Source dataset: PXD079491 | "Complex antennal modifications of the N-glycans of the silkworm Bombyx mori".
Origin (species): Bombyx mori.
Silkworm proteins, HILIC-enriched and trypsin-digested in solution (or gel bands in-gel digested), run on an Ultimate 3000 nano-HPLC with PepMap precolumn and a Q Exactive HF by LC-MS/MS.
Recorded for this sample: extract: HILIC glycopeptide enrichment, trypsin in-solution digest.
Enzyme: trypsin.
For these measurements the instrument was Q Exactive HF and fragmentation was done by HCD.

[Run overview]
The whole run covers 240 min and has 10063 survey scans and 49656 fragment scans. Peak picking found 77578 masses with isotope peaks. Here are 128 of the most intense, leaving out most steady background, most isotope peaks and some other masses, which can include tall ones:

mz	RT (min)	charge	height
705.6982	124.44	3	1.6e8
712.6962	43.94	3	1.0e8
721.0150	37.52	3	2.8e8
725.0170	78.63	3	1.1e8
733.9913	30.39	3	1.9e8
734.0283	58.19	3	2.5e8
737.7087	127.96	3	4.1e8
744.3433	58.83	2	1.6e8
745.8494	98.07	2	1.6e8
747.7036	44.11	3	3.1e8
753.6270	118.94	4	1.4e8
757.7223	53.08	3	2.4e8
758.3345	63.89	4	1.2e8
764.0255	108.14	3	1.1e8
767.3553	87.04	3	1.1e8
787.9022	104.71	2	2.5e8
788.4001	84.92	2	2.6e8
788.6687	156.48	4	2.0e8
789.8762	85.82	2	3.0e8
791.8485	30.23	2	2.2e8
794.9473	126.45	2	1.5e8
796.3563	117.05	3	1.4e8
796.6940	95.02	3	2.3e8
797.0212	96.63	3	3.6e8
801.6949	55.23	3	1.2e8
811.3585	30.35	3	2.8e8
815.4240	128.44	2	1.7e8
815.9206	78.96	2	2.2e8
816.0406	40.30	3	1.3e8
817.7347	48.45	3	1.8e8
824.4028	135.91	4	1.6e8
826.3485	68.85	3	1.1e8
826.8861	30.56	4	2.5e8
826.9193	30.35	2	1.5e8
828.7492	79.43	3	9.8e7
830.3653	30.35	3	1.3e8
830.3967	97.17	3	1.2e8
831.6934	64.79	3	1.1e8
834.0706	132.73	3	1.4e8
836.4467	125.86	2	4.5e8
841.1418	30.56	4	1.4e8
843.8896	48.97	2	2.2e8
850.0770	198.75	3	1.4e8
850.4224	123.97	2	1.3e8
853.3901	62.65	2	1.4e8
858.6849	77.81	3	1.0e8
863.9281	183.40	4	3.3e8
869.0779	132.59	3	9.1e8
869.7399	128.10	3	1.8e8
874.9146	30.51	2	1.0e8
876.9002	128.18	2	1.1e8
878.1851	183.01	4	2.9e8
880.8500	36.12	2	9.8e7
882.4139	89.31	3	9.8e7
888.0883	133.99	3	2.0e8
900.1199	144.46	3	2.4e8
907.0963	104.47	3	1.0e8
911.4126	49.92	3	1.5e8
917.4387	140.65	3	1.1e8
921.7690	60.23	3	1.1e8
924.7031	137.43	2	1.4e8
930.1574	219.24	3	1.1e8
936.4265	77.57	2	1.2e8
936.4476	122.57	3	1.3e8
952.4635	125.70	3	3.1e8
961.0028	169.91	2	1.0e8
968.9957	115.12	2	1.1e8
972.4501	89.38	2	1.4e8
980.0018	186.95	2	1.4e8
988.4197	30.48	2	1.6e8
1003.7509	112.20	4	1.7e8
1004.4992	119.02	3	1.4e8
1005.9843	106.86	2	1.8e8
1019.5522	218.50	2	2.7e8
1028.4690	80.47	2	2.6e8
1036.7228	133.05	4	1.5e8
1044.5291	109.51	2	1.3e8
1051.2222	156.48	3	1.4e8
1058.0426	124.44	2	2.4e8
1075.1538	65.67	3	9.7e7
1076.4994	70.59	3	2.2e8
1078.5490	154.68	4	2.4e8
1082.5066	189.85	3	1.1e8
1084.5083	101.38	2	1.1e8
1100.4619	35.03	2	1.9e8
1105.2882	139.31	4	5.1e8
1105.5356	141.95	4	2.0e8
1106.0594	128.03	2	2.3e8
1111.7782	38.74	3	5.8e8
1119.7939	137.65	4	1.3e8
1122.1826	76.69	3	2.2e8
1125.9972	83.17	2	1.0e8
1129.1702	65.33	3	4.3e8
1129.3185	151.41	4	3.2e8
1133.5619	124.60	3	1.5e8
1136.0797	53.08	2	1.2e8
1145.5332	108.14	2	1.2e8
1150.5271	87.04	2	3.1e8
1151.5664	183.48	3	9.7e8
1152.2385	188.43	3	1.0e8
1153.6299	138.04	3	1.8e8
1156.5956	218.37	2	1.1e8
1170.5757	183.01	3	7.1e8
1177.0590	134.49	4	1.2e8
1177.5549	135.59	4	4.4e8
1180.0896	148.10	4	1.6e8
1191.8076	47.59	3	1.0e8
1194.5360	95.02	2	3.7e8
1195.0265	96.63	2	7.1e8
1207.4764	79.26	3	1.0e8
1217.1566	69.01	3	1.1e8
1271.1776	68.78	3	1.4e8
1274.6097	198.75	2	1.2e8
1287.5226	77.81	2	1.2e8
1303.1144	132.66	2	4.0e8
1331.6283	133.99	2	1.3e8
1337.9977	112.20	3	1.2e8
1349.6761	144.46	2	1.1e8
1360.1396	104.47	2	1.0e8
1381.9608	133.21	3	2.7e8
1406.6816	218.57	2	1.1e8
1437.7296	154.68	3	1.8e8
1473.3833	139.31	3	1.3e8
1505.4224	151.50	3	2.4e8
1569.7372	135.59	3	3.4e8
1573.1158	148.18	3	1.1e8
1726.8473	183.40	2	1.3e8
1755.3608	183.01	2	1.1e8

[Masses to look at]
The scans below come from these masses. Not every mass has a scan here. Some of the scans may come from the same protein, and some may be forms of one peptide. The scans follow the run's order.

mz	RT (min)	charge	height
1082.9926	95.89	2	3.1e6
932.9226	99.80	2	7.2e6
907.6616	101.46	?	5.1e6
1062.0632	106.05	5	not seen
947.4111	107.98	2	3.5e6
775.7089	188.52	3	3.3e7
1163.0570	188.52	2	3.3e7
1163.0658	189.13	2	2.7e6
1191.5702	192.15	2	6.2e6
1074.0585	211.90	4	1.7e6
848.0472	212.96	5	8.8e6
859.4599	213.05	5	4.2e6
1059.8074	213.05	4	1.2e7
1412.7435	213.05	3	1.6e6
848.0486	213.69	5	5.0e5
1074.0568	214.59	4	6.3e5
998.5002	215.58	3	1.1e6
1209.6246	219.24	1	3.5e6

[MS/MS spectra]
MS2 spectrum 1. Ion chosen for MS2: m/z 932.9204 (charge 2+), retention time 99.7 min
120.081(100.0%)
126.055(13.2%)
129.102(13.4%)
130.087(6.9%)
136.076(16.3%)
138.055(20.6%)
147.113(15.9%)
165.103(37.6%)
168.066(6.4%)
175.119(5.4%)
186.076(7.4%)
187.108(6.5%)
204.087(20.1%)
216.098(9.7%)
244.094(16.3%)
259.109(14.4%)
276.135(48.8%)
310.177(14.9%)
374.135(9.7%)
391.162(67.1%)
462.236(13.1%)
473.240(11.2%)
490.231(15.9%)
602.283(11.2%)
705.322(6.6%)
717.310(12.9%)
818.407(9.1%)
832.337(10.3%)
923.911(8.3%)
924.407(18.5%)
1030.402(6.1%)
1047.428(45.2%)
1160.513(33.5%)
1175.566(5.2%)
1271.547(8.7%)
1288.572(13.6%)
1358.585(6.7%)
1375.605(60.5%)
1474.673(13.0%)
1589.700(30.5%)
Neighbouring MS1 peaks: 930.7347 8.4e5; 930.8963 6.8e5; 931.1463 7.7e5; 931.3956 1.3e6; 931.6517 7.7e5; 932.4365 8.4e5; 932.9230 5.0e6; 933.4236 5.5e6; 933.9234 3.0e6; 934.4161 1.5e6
Peptide: FQDVSQLNTDDEYYK, probability 0.99
Source protein: Sex-specific storage-protein 2 (SP2, P20613)
Interpreted peaks: 120.081 [Imm-F]; 129.102 [y1-H2O]; 130.087 [y1-NH3]; 136.076 [Imm-Y]; 147.113 [y1]; 187.108 [VS internal]; 216.098 [SQ internal]; 244.094 [QD internal]; 259.109 [b2-NH3]; 276.135 [b2]; 310.177 [y2]; 374.135 [b3-NH3]; 391.162 [b3]; 462.236 [a4]; 473.240 [y3]; 490.231 [b4]; 602.283 [y4]; 705.322 [b6]; 717.310 [y5]; 818.407 [b7]; 832.337 [y6]; 923.911 [p-H2O^2]; 924.407 [p-NH3^2]; 1030.402 [y8-NH3]; 1047.428 [y8]; 1160.513 [y9]; 1271.547 [y10-NH3]; 1288.572 [y10]; 1358.585 [y11-NH3]; 1375.605 [y11]; 1474.673 [y12]; 1589.700 [y13]

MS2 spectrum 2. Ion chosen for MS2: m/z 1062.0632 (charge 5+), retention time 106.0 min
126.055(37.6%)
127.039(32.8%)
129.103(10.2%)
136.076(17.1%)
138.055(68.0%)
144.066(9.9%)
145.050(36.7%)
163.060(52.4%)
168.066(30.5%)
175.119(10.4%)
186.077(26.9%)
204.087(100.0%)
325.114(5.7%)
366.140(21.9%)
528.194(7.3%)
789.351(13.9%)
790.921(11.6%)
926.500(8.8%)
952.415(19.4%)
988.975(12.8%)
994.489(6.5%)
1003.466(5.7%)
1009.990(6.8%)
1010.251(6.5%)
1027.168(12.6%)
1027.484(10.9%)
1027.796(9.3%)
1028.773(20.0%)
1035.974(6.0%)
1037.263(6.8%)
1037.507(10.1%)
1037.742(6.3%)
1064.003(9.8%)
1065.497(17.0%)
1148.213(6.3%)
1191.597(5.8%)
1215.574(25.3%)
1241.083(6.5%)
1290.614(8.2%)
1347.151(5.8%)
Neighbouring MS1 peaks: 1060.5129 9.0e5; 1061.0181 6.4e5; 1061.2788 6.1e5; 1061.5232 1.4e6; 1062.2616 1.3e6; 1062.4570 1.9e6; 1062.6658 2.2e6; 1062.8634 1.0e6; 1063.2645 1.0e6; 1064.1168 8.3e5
Peptide: unknown

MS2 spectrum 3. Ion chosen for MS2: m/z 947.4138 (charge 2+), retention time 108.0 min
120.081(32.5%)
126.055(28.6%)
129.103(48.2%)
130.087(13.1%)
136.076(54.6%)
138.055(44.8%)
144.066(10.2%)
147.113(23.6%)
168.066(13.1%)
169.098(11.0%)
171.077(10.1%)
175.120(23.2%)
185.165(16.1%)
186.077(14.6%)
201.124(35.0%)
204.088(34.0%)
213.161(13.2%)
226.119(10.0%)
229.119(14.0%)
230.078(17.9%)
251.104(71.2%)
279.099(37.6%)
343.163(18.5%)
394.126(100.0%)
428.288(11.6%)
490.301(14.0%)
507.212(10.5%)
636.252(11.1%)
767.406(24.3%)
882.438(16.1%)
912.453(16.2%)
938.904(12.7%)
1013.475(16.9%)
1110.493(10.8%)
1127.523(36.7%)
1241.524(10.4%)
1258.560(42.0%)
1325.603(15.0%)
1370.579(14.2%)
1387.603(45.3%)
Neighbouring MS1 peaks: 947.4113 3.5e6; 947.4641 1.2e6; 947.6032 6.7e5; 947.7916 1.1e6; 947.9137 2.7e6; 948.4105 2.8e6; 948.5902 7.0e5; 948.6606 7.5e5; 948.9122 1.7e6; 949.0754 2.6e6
Peptide: DYDIEMNMDNYTNKK, probability 0.99
Source protein: Sex-specific storage-protein 2 (SP2, P20613)
Interpreted peaks: 129.103 [y1-H2O]; 130.087 [y1-NH3]; 136.076 [Imm-Y]; 147.113 [y1]; 201.124 [DI-CO internal]; 229.119 [DI internal]; 230.078 [DN internal]; 251.104 [a2]; 279.099 [b2]; 394.126 [b3]; 490.301 [y4]; 507.212 [b4]; 636.252 [b5]; 767.406 [y6]; 882.438 [y7]; 1013.475 [y8]; 1110.493 [y9-NH3]; 1127.523 [y9]; 1241.524 [y10-NH3]; 1258.560 [y10]; 1370.579 [y11-NH3]; 1387.603 [y11]

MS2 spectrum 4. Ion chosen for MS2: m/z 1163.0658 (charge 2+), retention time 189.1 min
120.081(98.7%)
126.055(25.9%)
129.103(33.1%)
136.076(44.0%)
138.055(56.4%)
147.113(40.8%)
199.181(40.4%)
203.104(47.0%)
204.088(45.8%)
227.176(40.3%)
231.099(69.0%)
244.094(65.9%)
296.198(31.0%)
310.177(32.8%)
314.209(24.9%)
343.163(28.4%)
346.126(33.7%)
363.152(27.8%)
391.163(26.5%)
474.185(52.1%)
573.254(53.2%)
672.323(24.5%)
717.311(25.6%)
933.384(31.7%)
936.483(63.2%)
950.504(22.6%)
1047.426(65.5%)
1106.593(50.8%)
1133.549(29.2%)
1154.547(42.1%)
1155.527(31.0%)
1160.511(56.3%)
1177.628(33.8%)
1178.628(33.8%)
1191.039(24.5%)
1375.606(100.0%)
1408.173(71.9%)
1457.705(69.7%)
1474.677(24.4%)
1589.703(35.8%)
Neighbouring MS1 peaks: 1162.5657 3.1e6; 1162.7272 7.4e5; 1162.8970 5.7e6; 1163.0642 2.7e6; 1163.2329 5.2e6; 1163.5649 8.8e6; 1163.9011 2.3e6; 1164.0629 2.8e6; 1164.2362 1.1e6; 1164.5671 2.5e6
Relative to scan 1, this peptide measures about 460.29 Da heavier. The peaks in common include that scan's y1, y2, y5, y8, y9, y11, y12 and y13. Shifted by that mass: scan 1's b4 to 950.504 (b8 here).
Peptide: ILSFFQDVSQLNTDDEYYK, probability 0.99
Source protein: Sex-specific storage-protein 2 (SP2, P20613)
Interpreted peaks: 120.081 [Imm-F]; 129.103 [y1-H2O]; 136.076 [Imm-Y]; 147.113 [y1]; 199.181 [a2]; 227.176 [b2]; 244.094 [QD internal]; 296.198 [b3-H2O]; 310.177 [y2]; 314.209 [b3]; 343.163 [QDV internal]; 391.163 [FQD internal]; 717.311 [y5]; 933.384 [y7]; 950.504 [b8]; 1047.426 [y8]; 1154.547 [p-NH3^2]; 1160.511 [y9]; 1375.606 [y11]; 1474.677 [y12]; 1589.703 [y13]

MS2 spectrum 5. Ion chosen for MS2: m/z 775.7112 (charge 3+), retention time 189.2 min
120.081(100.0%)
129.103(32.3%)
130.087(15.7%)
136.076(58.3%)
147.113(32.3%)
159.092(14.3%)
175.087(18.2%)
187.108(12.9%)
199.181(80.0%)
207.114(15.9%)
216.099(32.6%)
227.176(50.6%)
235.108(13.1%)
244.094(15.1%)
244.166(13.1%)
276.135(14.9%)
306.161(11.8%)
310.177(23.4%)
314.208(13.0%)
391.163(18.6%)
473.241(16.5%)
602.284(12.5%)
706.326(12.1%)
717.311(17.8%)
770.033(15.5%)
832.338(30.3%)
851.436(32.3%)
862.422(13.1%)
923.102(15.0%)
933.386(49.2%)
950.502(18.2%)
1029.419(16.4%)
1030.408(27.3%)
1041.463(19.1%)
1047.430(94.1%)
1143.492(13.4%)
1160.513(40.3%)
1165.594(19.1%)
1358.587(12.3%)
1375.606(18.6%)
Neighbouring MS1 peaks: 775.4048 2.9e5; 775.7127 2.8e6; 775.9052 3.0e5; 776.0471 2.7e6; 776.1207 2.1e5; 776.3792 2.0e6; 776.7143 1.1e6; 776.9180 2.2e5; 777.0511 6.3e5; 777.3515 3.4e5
Same neutral mass as scan 4, in a different charge state and at about the same time. The peaks in common include that scan's b8, y1, y2, y5, y7, y8, y9 and y11.
Peptide: ILSFFQDVSQLNTDDEYYK, probability 0.99
Source protein: Sex-specific storage-protein 2 (SP2, P20613)
Interpreted peaks: 120.081 [Imm-F]; 129.103 [y1-H2O]; 130.087 [y1-NH3]; 136.076 [Imm-Y]; 147.113 [y1]; 187.108 [VS internal]; 199.181 [a2]; 207.114 [SF-CO internal]; 216.099 [SQ internal]; 227.176 [b2]; 235.108 [SF internal]; 244.094 [QD internal]; 276.135 [FQ internal]; 310.177 [y2]; 314.208 [b3]; 391.163 [FQD internal]; 473.241 [y3]; 602.284 [y4]; 717.311 [y5]; 770.033 [p-NH3^3]; 832.338 [y6]; 851.436 [b7]; 933.386 [y7]; 950.502 [b8]; 1029.419 [y8-H2O]; 1030.408 [y8-NH3]; 1041.463 [y17-NH3^2]; 1047.430 [y8]; 1143.492 [y9-NH3]; 1160.513 [y9]; 1165.594 [b10]; 1358.587 [y11-NH3]; 1375.606 [y11]

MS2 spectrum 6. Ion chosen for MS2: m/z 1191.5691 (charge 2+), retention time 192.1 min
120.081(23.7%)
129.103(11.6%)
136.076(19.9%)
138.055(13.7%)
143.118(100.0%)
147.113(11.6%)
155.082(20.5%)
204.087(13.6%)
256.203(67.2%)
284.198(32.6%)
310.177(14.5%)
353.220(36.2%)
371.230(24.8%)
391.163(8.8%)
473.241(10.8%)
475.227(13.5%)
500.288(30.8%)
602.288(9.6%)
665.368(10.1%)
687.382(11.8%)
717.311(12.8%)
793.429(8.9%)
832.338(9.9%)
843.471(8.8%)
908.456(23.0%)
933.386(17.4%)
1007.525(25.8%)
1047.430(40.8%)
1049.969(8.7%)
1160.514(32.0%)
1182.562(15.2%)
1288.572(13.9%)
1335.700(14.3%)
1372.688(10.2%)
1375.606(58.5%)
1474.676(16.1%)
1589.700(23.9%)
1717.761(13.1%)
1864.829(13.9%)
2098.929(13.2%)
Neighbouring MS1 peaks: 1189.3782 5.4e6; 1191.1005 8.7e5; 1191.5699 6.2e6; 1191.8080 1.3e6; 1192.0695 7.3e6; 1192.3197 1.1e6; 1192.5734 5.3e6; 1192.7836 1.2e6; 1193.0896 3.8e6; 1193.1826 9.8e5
Against scan 4, this peptide measures about 57.01 Da heavier. Shared peaks include that scan's y2, y5, y7, y8, y9, y11, y12 and y13. Shifted by that mass: scan 4's b8 to 1007.525.
Peptide: (+57.02)-ILSFFQDVSQLNTDDEYYK, probability 0.60 or other, probability 0.40
Source protein: Sex-specific storage-protein 2 (SP2, P20613), if the peptide is right
Interpreted peaks: 120.081 [Imm-F]; 129.103 [y1-H2O]; 136.076 [Imm-Y]; 143.118 [a1]; 147.113 [y1]; 256.203 [a2]; 284.198 [b2]; 310.177 [y2]; 353.220 [b3-H2O]; 371.230 [b3]; 391.163 [FQD internal]; 473.241 [y3]; 500.288 [b4-H2O]; 602.288 [y4]; 665.368 [b5]; 717.311 [y5]; 793.429 [b6]; 832.338 [y6]; 908.456 [b7]; 933.386 [y7]; 1007.525 [b8]; 1047.430 [y8]; 1049.969 [y17^2]; 1160.514 [y9]; 1182.562 [p-H2O^2]; 1288.572 [y10]; 1335.700 [b11]; 1375.606 [y11]; 1474.676 [y12]; 1589.700 [y13]; 1717.761 [y14]; 1864.829 [y15]; 2098.929 [y17]

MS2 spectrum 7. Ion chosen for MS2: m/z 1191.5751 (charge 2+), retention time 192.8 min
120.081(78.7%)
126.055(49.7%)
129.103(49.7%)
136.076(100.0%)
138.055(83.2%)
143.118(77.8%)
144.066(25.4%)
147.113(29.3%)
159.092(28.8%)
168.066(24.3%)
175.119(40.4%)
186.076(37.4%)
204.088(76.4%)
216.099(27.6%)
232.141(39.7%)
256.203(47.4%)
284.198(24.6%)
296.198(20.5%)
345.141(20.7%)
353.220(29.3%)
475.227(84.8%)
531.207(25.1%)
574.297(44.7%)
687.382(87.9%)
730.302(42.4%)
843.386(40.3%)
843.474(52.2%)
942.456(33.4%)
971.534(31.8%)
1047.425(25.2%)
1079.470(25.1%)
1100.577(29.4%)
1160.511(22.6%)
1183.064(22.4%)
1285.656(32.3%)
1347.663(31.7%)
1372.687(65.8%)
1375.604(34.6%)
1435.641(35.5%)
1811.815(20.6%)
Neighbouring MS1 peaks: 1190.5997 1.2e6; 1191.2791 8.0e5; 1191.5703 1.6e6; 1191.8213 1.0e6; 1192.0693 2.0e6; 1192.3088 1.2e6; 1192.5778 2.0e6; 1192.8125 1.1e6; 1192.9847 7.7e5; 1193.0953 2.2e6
Peptide: (+57.02)-ILSFFQDVSQLNTDDEYYK, probability 0.25 or other, probability 0.75
Source protein: Sex-specific storage-protein 2 (SP2, P20613), if the peptide is right
Interpreted peaks: 120.081 [Imm-F]; 129.103 [y1-H2O]; 136.076 [Imm-Y]; 143.118 [a1]; 147.113 [y1]; 256.203 [a2]; 284.198 [b2]; 353.220 [b3-H2O]; 1047.425 [y8]; 1160.511 [y9]; 1375.604 [y11]

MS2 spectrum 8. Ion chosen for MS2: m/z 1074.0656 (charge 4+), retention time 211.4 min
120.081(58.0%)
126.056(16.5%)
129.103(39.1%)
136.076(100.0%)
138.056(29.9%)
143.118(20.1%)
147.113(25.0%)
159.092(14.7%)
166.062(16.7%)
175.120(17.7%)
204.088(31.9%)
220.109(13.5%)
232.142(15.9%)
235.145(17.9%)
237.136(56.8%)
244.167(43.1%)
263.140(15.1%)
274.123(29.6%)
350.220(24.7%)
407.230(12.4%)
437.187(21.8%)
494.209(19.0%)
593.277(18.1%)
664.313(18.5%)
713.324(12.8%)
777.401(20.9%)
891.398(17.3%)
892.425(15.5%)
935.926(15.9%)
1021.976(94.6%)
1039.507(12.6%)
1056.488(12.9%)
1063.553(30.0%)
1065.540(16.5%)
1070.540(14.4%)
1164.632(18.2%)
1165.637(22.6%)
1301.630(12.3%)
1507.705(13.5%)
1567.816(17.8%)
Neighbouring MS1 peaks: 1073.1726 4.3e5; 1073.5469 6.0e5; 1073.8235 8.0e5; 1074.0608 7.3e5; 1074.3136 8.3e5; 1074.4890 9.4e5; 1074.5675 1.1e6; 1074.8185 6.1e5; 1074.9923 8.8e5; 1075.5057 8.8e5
Peptide: VHLNQGQFLYAFYIAVIQRPDC(+57.02)H(+57.02)GFVVPAPYEVYPK, probability 0.25 or other, probability 0.75
Source protein: Sex-specific storage-protein 2 (SP2, P20613), if the peptide is right
Interpreted peaks: 120.081 [Imm-F]; 129.103 [y1-H2O]; 136.076 [Imm-Y]; 147.113 [y1]; 237.136 [b2]; 244.167 [y2]; 350.220 [b3]; 407.230 [y3]; 777.401 [b7]; 1063.553 [y9]

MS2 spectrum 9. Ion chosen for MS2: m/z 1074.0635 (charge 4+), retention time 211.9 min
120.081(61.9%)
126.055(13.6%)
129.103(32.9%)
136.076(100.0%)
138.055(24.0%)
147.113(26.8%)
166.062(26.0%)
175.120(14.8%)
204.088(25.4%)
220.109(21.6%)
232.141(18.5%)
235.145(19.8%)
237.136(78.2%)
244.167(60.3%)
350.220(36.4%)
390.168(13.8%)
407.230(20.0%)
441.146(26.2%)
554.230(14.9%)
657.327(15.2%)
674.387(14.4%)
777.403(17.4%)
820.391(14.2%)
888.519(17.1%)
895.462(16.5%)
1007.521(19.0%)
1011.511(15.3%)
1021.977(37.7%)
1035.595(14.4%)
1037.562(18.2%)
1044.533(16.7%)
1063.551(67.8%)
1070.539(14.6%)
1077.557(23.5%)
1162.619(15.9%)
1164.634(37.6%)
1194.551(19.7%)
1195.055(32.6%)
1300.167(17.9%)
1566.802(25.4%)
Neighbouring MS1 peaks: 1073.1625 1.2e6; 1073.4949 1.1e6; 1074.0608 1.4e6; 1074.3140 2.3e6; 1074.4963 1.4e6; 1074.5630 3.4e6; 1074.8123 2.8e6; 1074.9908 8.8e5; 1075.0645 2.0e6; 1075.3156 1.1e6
Peptide: VHLNQGQFLYAFYIAVIQRPDC(+57.02)H(+57.02)GFVVPAPYEVYPK, probability 0.30 or VHLNQGQFLYAFYIAVIQRPD(+57.02)C(+57.02)HGFVVPAPYEVYPK, probability 0.05 or other, probability 0.65
Too few site-determining ions to place the modification firmly.
Source protein: Sex-specific storage-protein 2 (SP2, P20613), if the peptide is right
Interpreted peaks (top candidate): 120.081 [Imm-F]; 129.103 [y1-H2O]; 136.076 [Imm-Y]; 147.113 [y1]; 237.136 [b2]; 244.167 [y2]; 350.220 [b3]; 390.168 [PYE internal]; 407.230 [y3]; 657.327 [PAPYEV internal]; 777.403 [b7]; 895.462 [y7]; 1011.511 [b25^3]; 1037.562 [b9]; 1044.533 [b26^3]; 1063.551 [y9]; 1077.557 [b27^3]; 1162.619 [y10]; 1300.167 [y22^2]

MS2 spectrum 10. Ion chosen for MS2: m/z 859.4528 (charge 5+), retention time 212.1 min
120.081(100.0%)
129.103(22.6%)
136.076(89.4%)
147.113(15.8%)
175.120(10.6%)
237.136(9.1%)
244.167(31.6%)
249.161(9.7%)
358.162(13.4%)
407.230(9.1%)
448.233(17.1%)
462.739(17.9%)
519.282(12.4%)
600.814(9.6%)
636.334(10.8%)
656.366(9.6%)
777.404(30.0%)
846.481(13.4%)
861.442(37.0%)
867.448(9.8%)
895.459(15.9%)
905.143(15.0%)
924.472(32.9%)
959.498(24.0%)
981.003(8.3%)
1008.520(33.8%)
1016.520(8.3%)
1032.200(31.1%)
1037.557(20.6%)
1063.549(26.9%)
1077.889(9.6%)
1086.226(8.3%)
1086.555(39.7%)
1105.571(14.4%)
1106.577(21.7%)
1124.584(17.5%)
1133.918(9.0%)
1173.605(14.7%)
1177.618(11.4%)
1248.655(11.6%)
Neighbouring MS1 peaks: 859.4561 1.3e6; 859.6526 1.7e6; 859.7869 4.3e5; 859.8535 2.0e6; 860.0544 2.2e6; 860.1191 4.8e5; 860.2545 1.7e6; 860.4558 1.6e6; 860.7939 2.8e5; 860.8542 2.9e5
Peptide: VHLNQGQFLYAFYIAVIQRPDC(+57.02)H(+57.02)GFVVPAPYEVYPK, probability 0.25 or other, probability 0.75
Source protein: Sex-specific storage-protein 2 (SP2, P20613), if the peptide is right
Interpreted peaks: 120.081 [Imm-F]; 129.103 [y1-H2O]; 136.076 [Imm-Y]; 147.113 [y1]; 237.136 [b2]; 244.167 [y2]; 407.230 [y3]; 448.233 [y7^2]; 462.739 [b8^2]; 519.282 [b9^2]; 600.814 [b10^2]; 636.334 [b11^2]; 777.404 [b7]; 895.459 [y7]; 924.472 [b8]; 1037.557 [b9]; 1063.549 [y9]; 1086.226 [y27^3]

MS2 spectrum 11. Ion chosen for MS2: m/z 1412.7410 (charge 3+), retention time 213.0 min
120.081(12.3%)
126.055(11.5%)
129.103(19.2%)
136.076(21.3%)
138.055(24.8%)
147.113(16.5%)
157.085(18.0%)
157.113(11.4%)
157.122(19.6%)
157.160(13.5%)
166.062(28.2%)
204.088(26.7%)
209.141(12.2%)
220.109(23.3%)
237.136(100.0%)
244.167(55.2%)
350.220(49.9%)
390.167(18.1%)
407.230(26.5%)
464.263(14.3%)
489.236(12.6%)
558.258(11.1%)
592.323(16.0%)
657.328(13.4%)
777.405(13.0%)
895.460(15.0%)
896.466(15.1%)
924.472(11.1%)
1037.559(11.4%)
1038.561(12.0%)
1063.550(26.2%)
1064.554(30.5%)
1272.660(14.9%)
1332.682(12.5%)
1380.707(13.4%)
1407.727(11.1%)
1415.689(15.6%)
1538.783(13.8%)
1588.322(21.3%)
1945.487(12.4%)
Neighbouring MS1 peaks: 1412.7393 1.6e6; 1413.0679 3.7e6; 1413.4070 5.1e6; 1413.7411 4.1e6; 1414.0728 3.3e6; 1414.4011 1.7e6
Peptide: VHLNQGQFLYAFYIAVIQRPDC(+57.02)HGFVVPAPYEVYPK, probability 0.90
Source protein: Sex-specific storage-protein 2 (SP2, P20613)
Interpreted peaks: 120.081 [Imm-F]; 129.103 [y1-H2O]; 136.076 [Imm-Y]; 147.113 [y1]; 209.141 [a2]; 237.136 [b2]; 244.167 [y2]; 350.220 [b3]; 390.167 [PYE internal]; 407.230 [y3]; 464.263 [b4]; 489.236 [PYEV internal]; 558.258 [PAPYE internal]; 592.323 [b5]; 657.328 [PAPYEV internal]; 777.405 [b7]; 895.460 [y7]; 896.466 [y7 M+1]; 924.472 [b8]; 1037.559 [b9]; 1038.561 [b9 M+1]; 1063.550 [y9]; 1064.554 [y9 M+1]

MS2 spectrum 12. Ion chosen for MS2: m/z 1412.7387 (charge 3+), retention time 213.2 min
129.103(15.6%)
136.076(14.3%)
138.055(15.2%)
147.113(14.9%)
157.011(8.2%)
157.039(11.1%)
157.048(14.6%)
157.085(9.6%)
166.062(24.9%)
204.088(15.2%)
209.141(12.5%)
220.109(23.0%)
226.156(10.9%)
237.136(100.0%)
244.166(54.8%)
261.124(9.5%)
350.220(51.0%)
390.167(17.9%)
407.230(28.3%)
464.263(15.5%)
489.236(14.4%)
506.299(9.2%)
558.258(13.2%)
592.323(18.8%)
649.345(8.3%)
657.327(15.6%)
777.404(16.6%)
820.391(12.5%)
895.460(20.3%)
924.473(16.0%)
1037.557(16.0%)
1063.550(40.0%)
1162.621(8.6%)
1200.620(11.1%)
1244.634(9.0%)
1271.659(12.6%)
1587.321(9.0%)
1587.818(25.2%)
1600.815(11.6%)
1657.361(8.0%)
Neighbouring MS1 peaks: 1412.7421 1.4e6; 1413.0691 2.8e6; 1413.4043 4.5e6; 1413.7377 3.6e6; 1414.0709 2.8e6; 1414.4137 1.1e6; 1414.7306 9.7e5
The same precursor as scan 11 and at about the same time. Shared peaks include that scan's b7, b8, b9, y1, y2, y3, y7 and y9.
Peptide: VHLNQGQFLYAFYIAVIQRPDC(+57.02)HGFVVPAPYEVYPK, probability 0.90
Source protein: Sex-specific storage-protein 2 (SP2, P20613)
Interpreted peaks: 129.103 [y1-H2O]; 136.076 [Imm-Y]; 147.113 [y1]; 209.141 [a2]; 226.156 [y2-H2O]; 237.136 [b2]; 244.166 [y2]; 261.124 [PY internal]; 350.220 [b3]; 390.167 [PYE internal]; 407.230 [y3]; 464.263 [b4]; 489.236 [PYEV internal]; 506.299 [y4]; 558.258 [PAPYE internal]; 592.323 [b5]; 649.345 [b6]; 657.327 [PAPYEV internal]; 777.404 [b7]; 895.460 [y7]; 924.473 [b8]; 1037.557 [b9]; 1063.550 [y9]; 1162.621 [y10]; 1200.620 [b10]; 1271.659 [b11]; 1587.321 [b27^2]; 1587.818 [b27^2 M+1]

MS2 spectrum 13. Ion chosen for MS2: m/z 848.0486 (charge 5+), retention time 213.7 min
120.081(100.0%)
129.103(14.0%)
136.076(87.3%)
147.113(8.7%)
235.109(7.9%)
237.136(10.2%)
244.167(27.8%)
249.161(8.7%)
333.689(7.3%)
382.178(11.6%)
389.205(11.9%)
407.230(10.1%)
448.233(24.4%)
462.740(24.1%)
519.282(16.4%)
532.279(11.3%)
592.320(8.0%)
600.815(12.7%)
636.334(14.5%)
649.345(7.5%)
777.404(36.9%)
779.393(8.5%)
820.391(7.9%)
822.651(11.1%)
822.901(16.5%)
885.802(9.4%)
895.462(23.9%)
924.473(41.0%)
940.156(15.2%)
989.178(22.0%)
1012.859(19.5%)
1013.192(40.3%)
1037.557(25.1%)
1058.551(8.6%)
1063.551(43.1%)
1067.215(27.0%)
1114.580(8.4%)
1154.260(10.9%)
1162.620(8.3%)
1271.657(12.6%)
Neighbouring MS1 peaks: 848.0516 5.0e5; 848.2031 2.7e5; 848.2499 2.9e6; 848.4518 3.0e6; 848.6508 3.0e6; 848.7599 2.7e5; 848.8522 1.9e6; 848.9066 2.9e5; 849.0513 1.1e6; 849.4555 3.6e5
The same neutral mass as scan 11, in a different charge state. Recurring here: scan 11's b7, b8, b9, y1, y2, y3, y7 and y9.
Peptide: VHLNQGQFLYAFYIAVIQRPDC(+57.02)HGFVVPAPYEVYPK, probability 0.90
Source protein: Sex-specific storage-protein 2 (SP2, P20613)
Interpreted peaks: 120.081 [Imm-F]; 129.103 [y1-H2O]; 136.076 [Imm-Y]; 147.113 [y1]; 235.109 [YA internal]; 237.136 [b2]; 244.167 [y2]; 382.178 [YAF internal]; 389.205 [b7^2]; 407.230 [y3]; 448.233 [y7^2]; 462.740 [b8^2]; 519.282 [b9^2]; 532.279 [y9^2]; 592.320 [b5]; 600.815 [b10^2]; 636.334 [b11^2]; 649.345 [b6]; 777.404 [b7]; 885.802 [y23^3]; 895.462 [y7]; 924.473 [b8]; 940.156 [y24^3]; 989.178 [y25^3]; 1012.859 [y26^3]; 1013.192 [y26^3 M+1]; 1037.557 [b9]; 1058.551 [b27^3]; 1063.551 [y9]; 1067.215 [y27^3]; 1114.580 [b29^3]; 1162.620 [y10]; 1271.657 [b11]

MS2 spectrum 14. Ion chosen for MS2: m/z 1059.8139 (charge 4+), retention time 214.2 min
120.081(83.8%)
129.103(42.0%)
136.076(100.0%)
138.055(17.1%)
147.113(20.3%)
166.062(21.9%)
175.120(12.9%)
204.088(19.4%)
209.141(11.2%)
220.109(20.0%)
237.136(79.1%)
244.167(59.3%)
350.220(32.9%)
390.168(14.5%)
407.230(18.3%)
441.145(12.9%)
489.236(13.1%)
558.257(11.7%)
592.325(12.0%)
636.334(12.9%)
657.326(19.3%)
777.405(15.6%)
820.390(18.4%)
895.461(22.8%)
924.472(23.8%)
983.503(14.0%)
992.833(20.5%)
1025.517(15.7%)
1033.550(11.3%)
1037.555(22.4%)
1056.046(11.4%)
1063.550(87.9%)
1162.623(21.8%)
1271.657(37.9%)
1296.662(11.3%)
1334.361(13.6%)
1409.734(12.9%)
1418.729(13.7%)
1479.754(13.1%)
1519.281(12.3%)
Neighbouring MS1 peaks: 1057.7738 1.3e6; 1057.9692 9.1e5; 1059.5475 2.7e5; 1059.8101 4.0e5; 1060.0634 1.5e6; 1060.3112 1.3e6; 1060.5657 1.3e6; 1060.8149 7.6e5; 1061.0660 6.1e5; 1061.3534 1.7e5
The same neutral mass as scan 13, in a different charge state. Recurring here: scan 13's b11, b11^2, y1, y2, y3, y7, y9 and y10.
Peptide: VHLNQGQFLYAFYIAVIQRPDC(+57.02)HGFVVPAPYEVYPK, probability 0.90
Source protein: Sex-specific storage-protein 2 (SP2, P20613)
Interpreted peaks: 120.081 [Imm-F]; 129.103 [y1-H2O]; 136.076 [Imm-Y]; 147.113 [y1]; 209.141 [a2]; 237.136 [b2]; 244.167 [y2]; 350.220 [b3]; 390.168 [PYE internal]; 407.230 [y3]; 489.236 [PYEV internal]; 558.257 [PAPYE internal]; 592.325 [b5]; 636.334 [b11^2]; 657.326 [PAPYEV internal]; 777.405 [b7]; 895.461 [y7]; 924.472 [b8]; 1025.517 [b26^3]; 1037.555 [b9]; 1063.550 [y9]; 1162.623 [y10]; 1271.657 [b11]; 1409.734 [y24^2]; 1418.729 [b12]

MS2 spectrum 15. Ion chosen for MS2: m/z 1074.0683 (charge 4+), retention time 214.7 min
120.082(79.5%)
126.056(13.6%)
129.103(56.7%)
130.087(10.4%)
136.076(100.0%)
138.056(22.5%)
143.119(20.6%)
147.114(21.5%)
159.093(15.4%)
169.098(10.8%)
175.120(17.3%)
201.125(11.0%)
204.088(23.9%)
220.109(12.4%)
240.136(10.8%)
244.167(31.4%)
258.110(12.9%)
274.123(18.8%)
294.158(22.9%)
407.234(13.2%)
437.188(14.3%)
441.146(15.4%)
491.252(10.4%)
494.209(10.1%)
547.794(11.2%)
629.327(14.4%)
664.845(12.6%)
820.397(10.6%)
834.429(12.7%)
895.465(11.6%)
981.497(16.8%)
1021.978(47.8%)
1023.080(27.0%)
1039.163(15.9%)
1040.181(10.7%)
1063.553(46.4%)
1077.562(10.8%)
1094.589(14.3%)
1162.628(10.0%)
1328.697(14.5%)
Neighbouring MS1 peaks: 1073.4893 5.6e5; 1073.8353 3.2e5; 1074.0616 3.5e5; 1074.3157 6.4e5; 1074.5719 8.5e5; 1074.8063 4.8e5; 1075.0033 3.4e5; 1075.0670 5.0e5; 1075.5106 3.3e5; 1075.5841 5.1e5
Peptide: VH(+57.02)LNQGQFLYAFYIAVIQRPDC(+57.02)HGFVVPAPYEVYPK, probability 0.20 or (+57.02)-VHLNQGQFLYAFYIAVIQRPDC(+57.02)HGFVVPAPYEVYPK, probability 0.15 or other, probability 0.65
Too few site-determining ions to place the modification firmly.
Source protein: Sex-specific storage-protein 2 (SP2, P20613), if the peptide is right
Interpreted peaks (top candidate): 120.082 [Imm-F]; 129.103 [y1-H2O]; 130.087 [y1-NH3]; 136.076 [Imm-Y]; 147.114 [y1]; 169.098 [PA internal]; 244.167 [y2]; 294.158 [b2]; 407.234 [y3]; 491.252 [b8^2]; 547.794 [b9^2]; 629.327 [b10^2]; 664.845 [b11^2]; 834.429 [b7]; 895.465 [y7]; 981.497 [b8]; 1063.553 [y9]; 1077.562 [b27^3]; 1094.589 [b9]; 1162.628 [y10]; 1328.697 [b11]

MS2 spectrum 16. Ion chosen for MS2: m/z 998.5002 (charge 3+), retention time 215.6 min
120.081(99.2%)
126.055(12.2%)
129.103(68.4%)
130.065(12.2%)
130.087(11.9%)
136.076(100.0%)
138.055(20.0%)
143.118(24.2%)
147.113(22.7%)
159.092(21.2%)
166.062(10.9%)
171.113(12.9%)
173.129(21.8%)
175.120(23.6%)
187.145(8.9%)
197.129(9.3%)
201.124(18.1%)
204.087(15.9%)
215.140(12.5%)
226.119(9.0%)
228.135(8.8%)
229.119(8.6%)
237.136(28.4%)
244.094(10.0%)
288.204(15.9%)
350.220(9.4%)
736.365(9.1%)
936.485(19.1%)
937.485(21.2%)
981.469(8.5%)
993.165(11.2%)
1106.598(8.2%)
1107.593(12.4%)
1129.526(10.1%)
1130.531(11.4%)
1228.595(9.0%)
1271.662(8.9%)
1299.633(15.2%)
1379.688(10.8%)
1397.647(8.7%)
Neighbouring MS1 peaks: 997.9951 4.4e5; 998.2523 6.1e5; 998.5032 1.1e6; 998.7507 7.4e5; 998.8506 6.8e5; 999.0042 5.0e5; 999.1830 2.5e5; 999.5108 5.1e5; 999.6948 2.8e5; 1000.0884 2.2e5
Against scan 12, this peptide measures about 1242.72 Da lighter. The peaks in common include that scan's b2, b3 and b11.
Peptide: VHLNQGQFLYAFYIAVIQRPDC(+57.02)HGF, probability 0.90
Source protein: Sex-specific storage-protein 2 (SP2, P20613)
Interpreted peaks: 120.081 [Imm-F]; 136.076 [Imm-Y]; 237.136 [b2]; 350.220 [b3]; 1129.526 [y9]; 1130.531 [y9 M+1]; 1228.595 [y10]; 1271.662 [b11]; 1299.633 [y11]

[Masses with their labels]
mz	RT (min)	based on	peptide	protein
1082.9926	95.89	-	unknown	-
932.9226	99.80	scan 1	FQDVSQLNTDDEYYK	SP2
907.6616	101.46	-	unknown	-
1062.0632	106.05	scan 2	unknown	-
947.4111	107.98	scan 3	DYDIEMNMDNYTNKK	SP2
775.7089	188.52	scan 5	ILSFFQDVSQLNTDDEYYK	SP2
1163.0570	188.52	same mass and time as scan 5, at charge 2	ILSFFQDVSQLNTDDEYYK	SP2
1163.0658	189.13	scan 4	ILSFFQDVSQLNTDDEYYK	SP2
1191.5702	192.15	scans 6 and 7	(+57.02)-ILSFFQDVSQLNTDDEYYK (uncertain)	SP2, if the peptide is right
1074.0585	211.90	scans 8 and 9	VHLNQGQFLYAFYIAVIQRPDC(+57.02)H(+57.02)GFVVPAPYEVYPK (only a guess)	SP2, if the peptide is right
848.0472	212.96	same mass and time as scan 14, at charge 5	VHLNQGQFLYAFYIAVIQRPDC(+57.02)HGFVVPAPYEVYPK	SP2
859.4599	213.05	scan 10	VHLNQGQFLYAFYIAVIQRPDC(+57.02)H(+57.02)GFVVPAPYEVYPK (only a guess)	SP2, if the peptide is right
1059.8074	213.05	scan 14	VHLNQGQFLYAFYIAVIQRPDC(+57.02)HGFVVPAPYEVYPK	SP2
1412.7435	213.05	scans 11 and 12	VHLNQGQFLYAFYIAVIQRPDC(+57.02)HGFVVPAPYEVYPK	SP2
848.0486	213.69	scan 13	VHLNQGQFLYAFYIAVIQRPDC(+57.02)HGFVVPAPYEVYPK	SP2
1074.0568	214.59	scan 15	VH(+57.02)LNQGQFLYAFYIAVIQRPDC(+57.02)HGFVVPAPYEVYPK (only a guess)	SP2, if the peptide is right
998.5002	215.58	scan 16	VHLNQGQFLYAFYIAVIQRPDC(+57.02)HGF	SP2
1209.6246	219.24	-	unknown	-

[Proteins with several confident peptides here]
- Scans 1, 3, 4, 5, 11, 12, 13, 14 and 16: 5 peptides of Sex-specific storage-protein 2 (SP2, P20613). These scans cover residues 41-59, 63-77 and 133-168 of its 704 residues. Scans 6, 7, 8, 9, 10 and 15 may belong here too.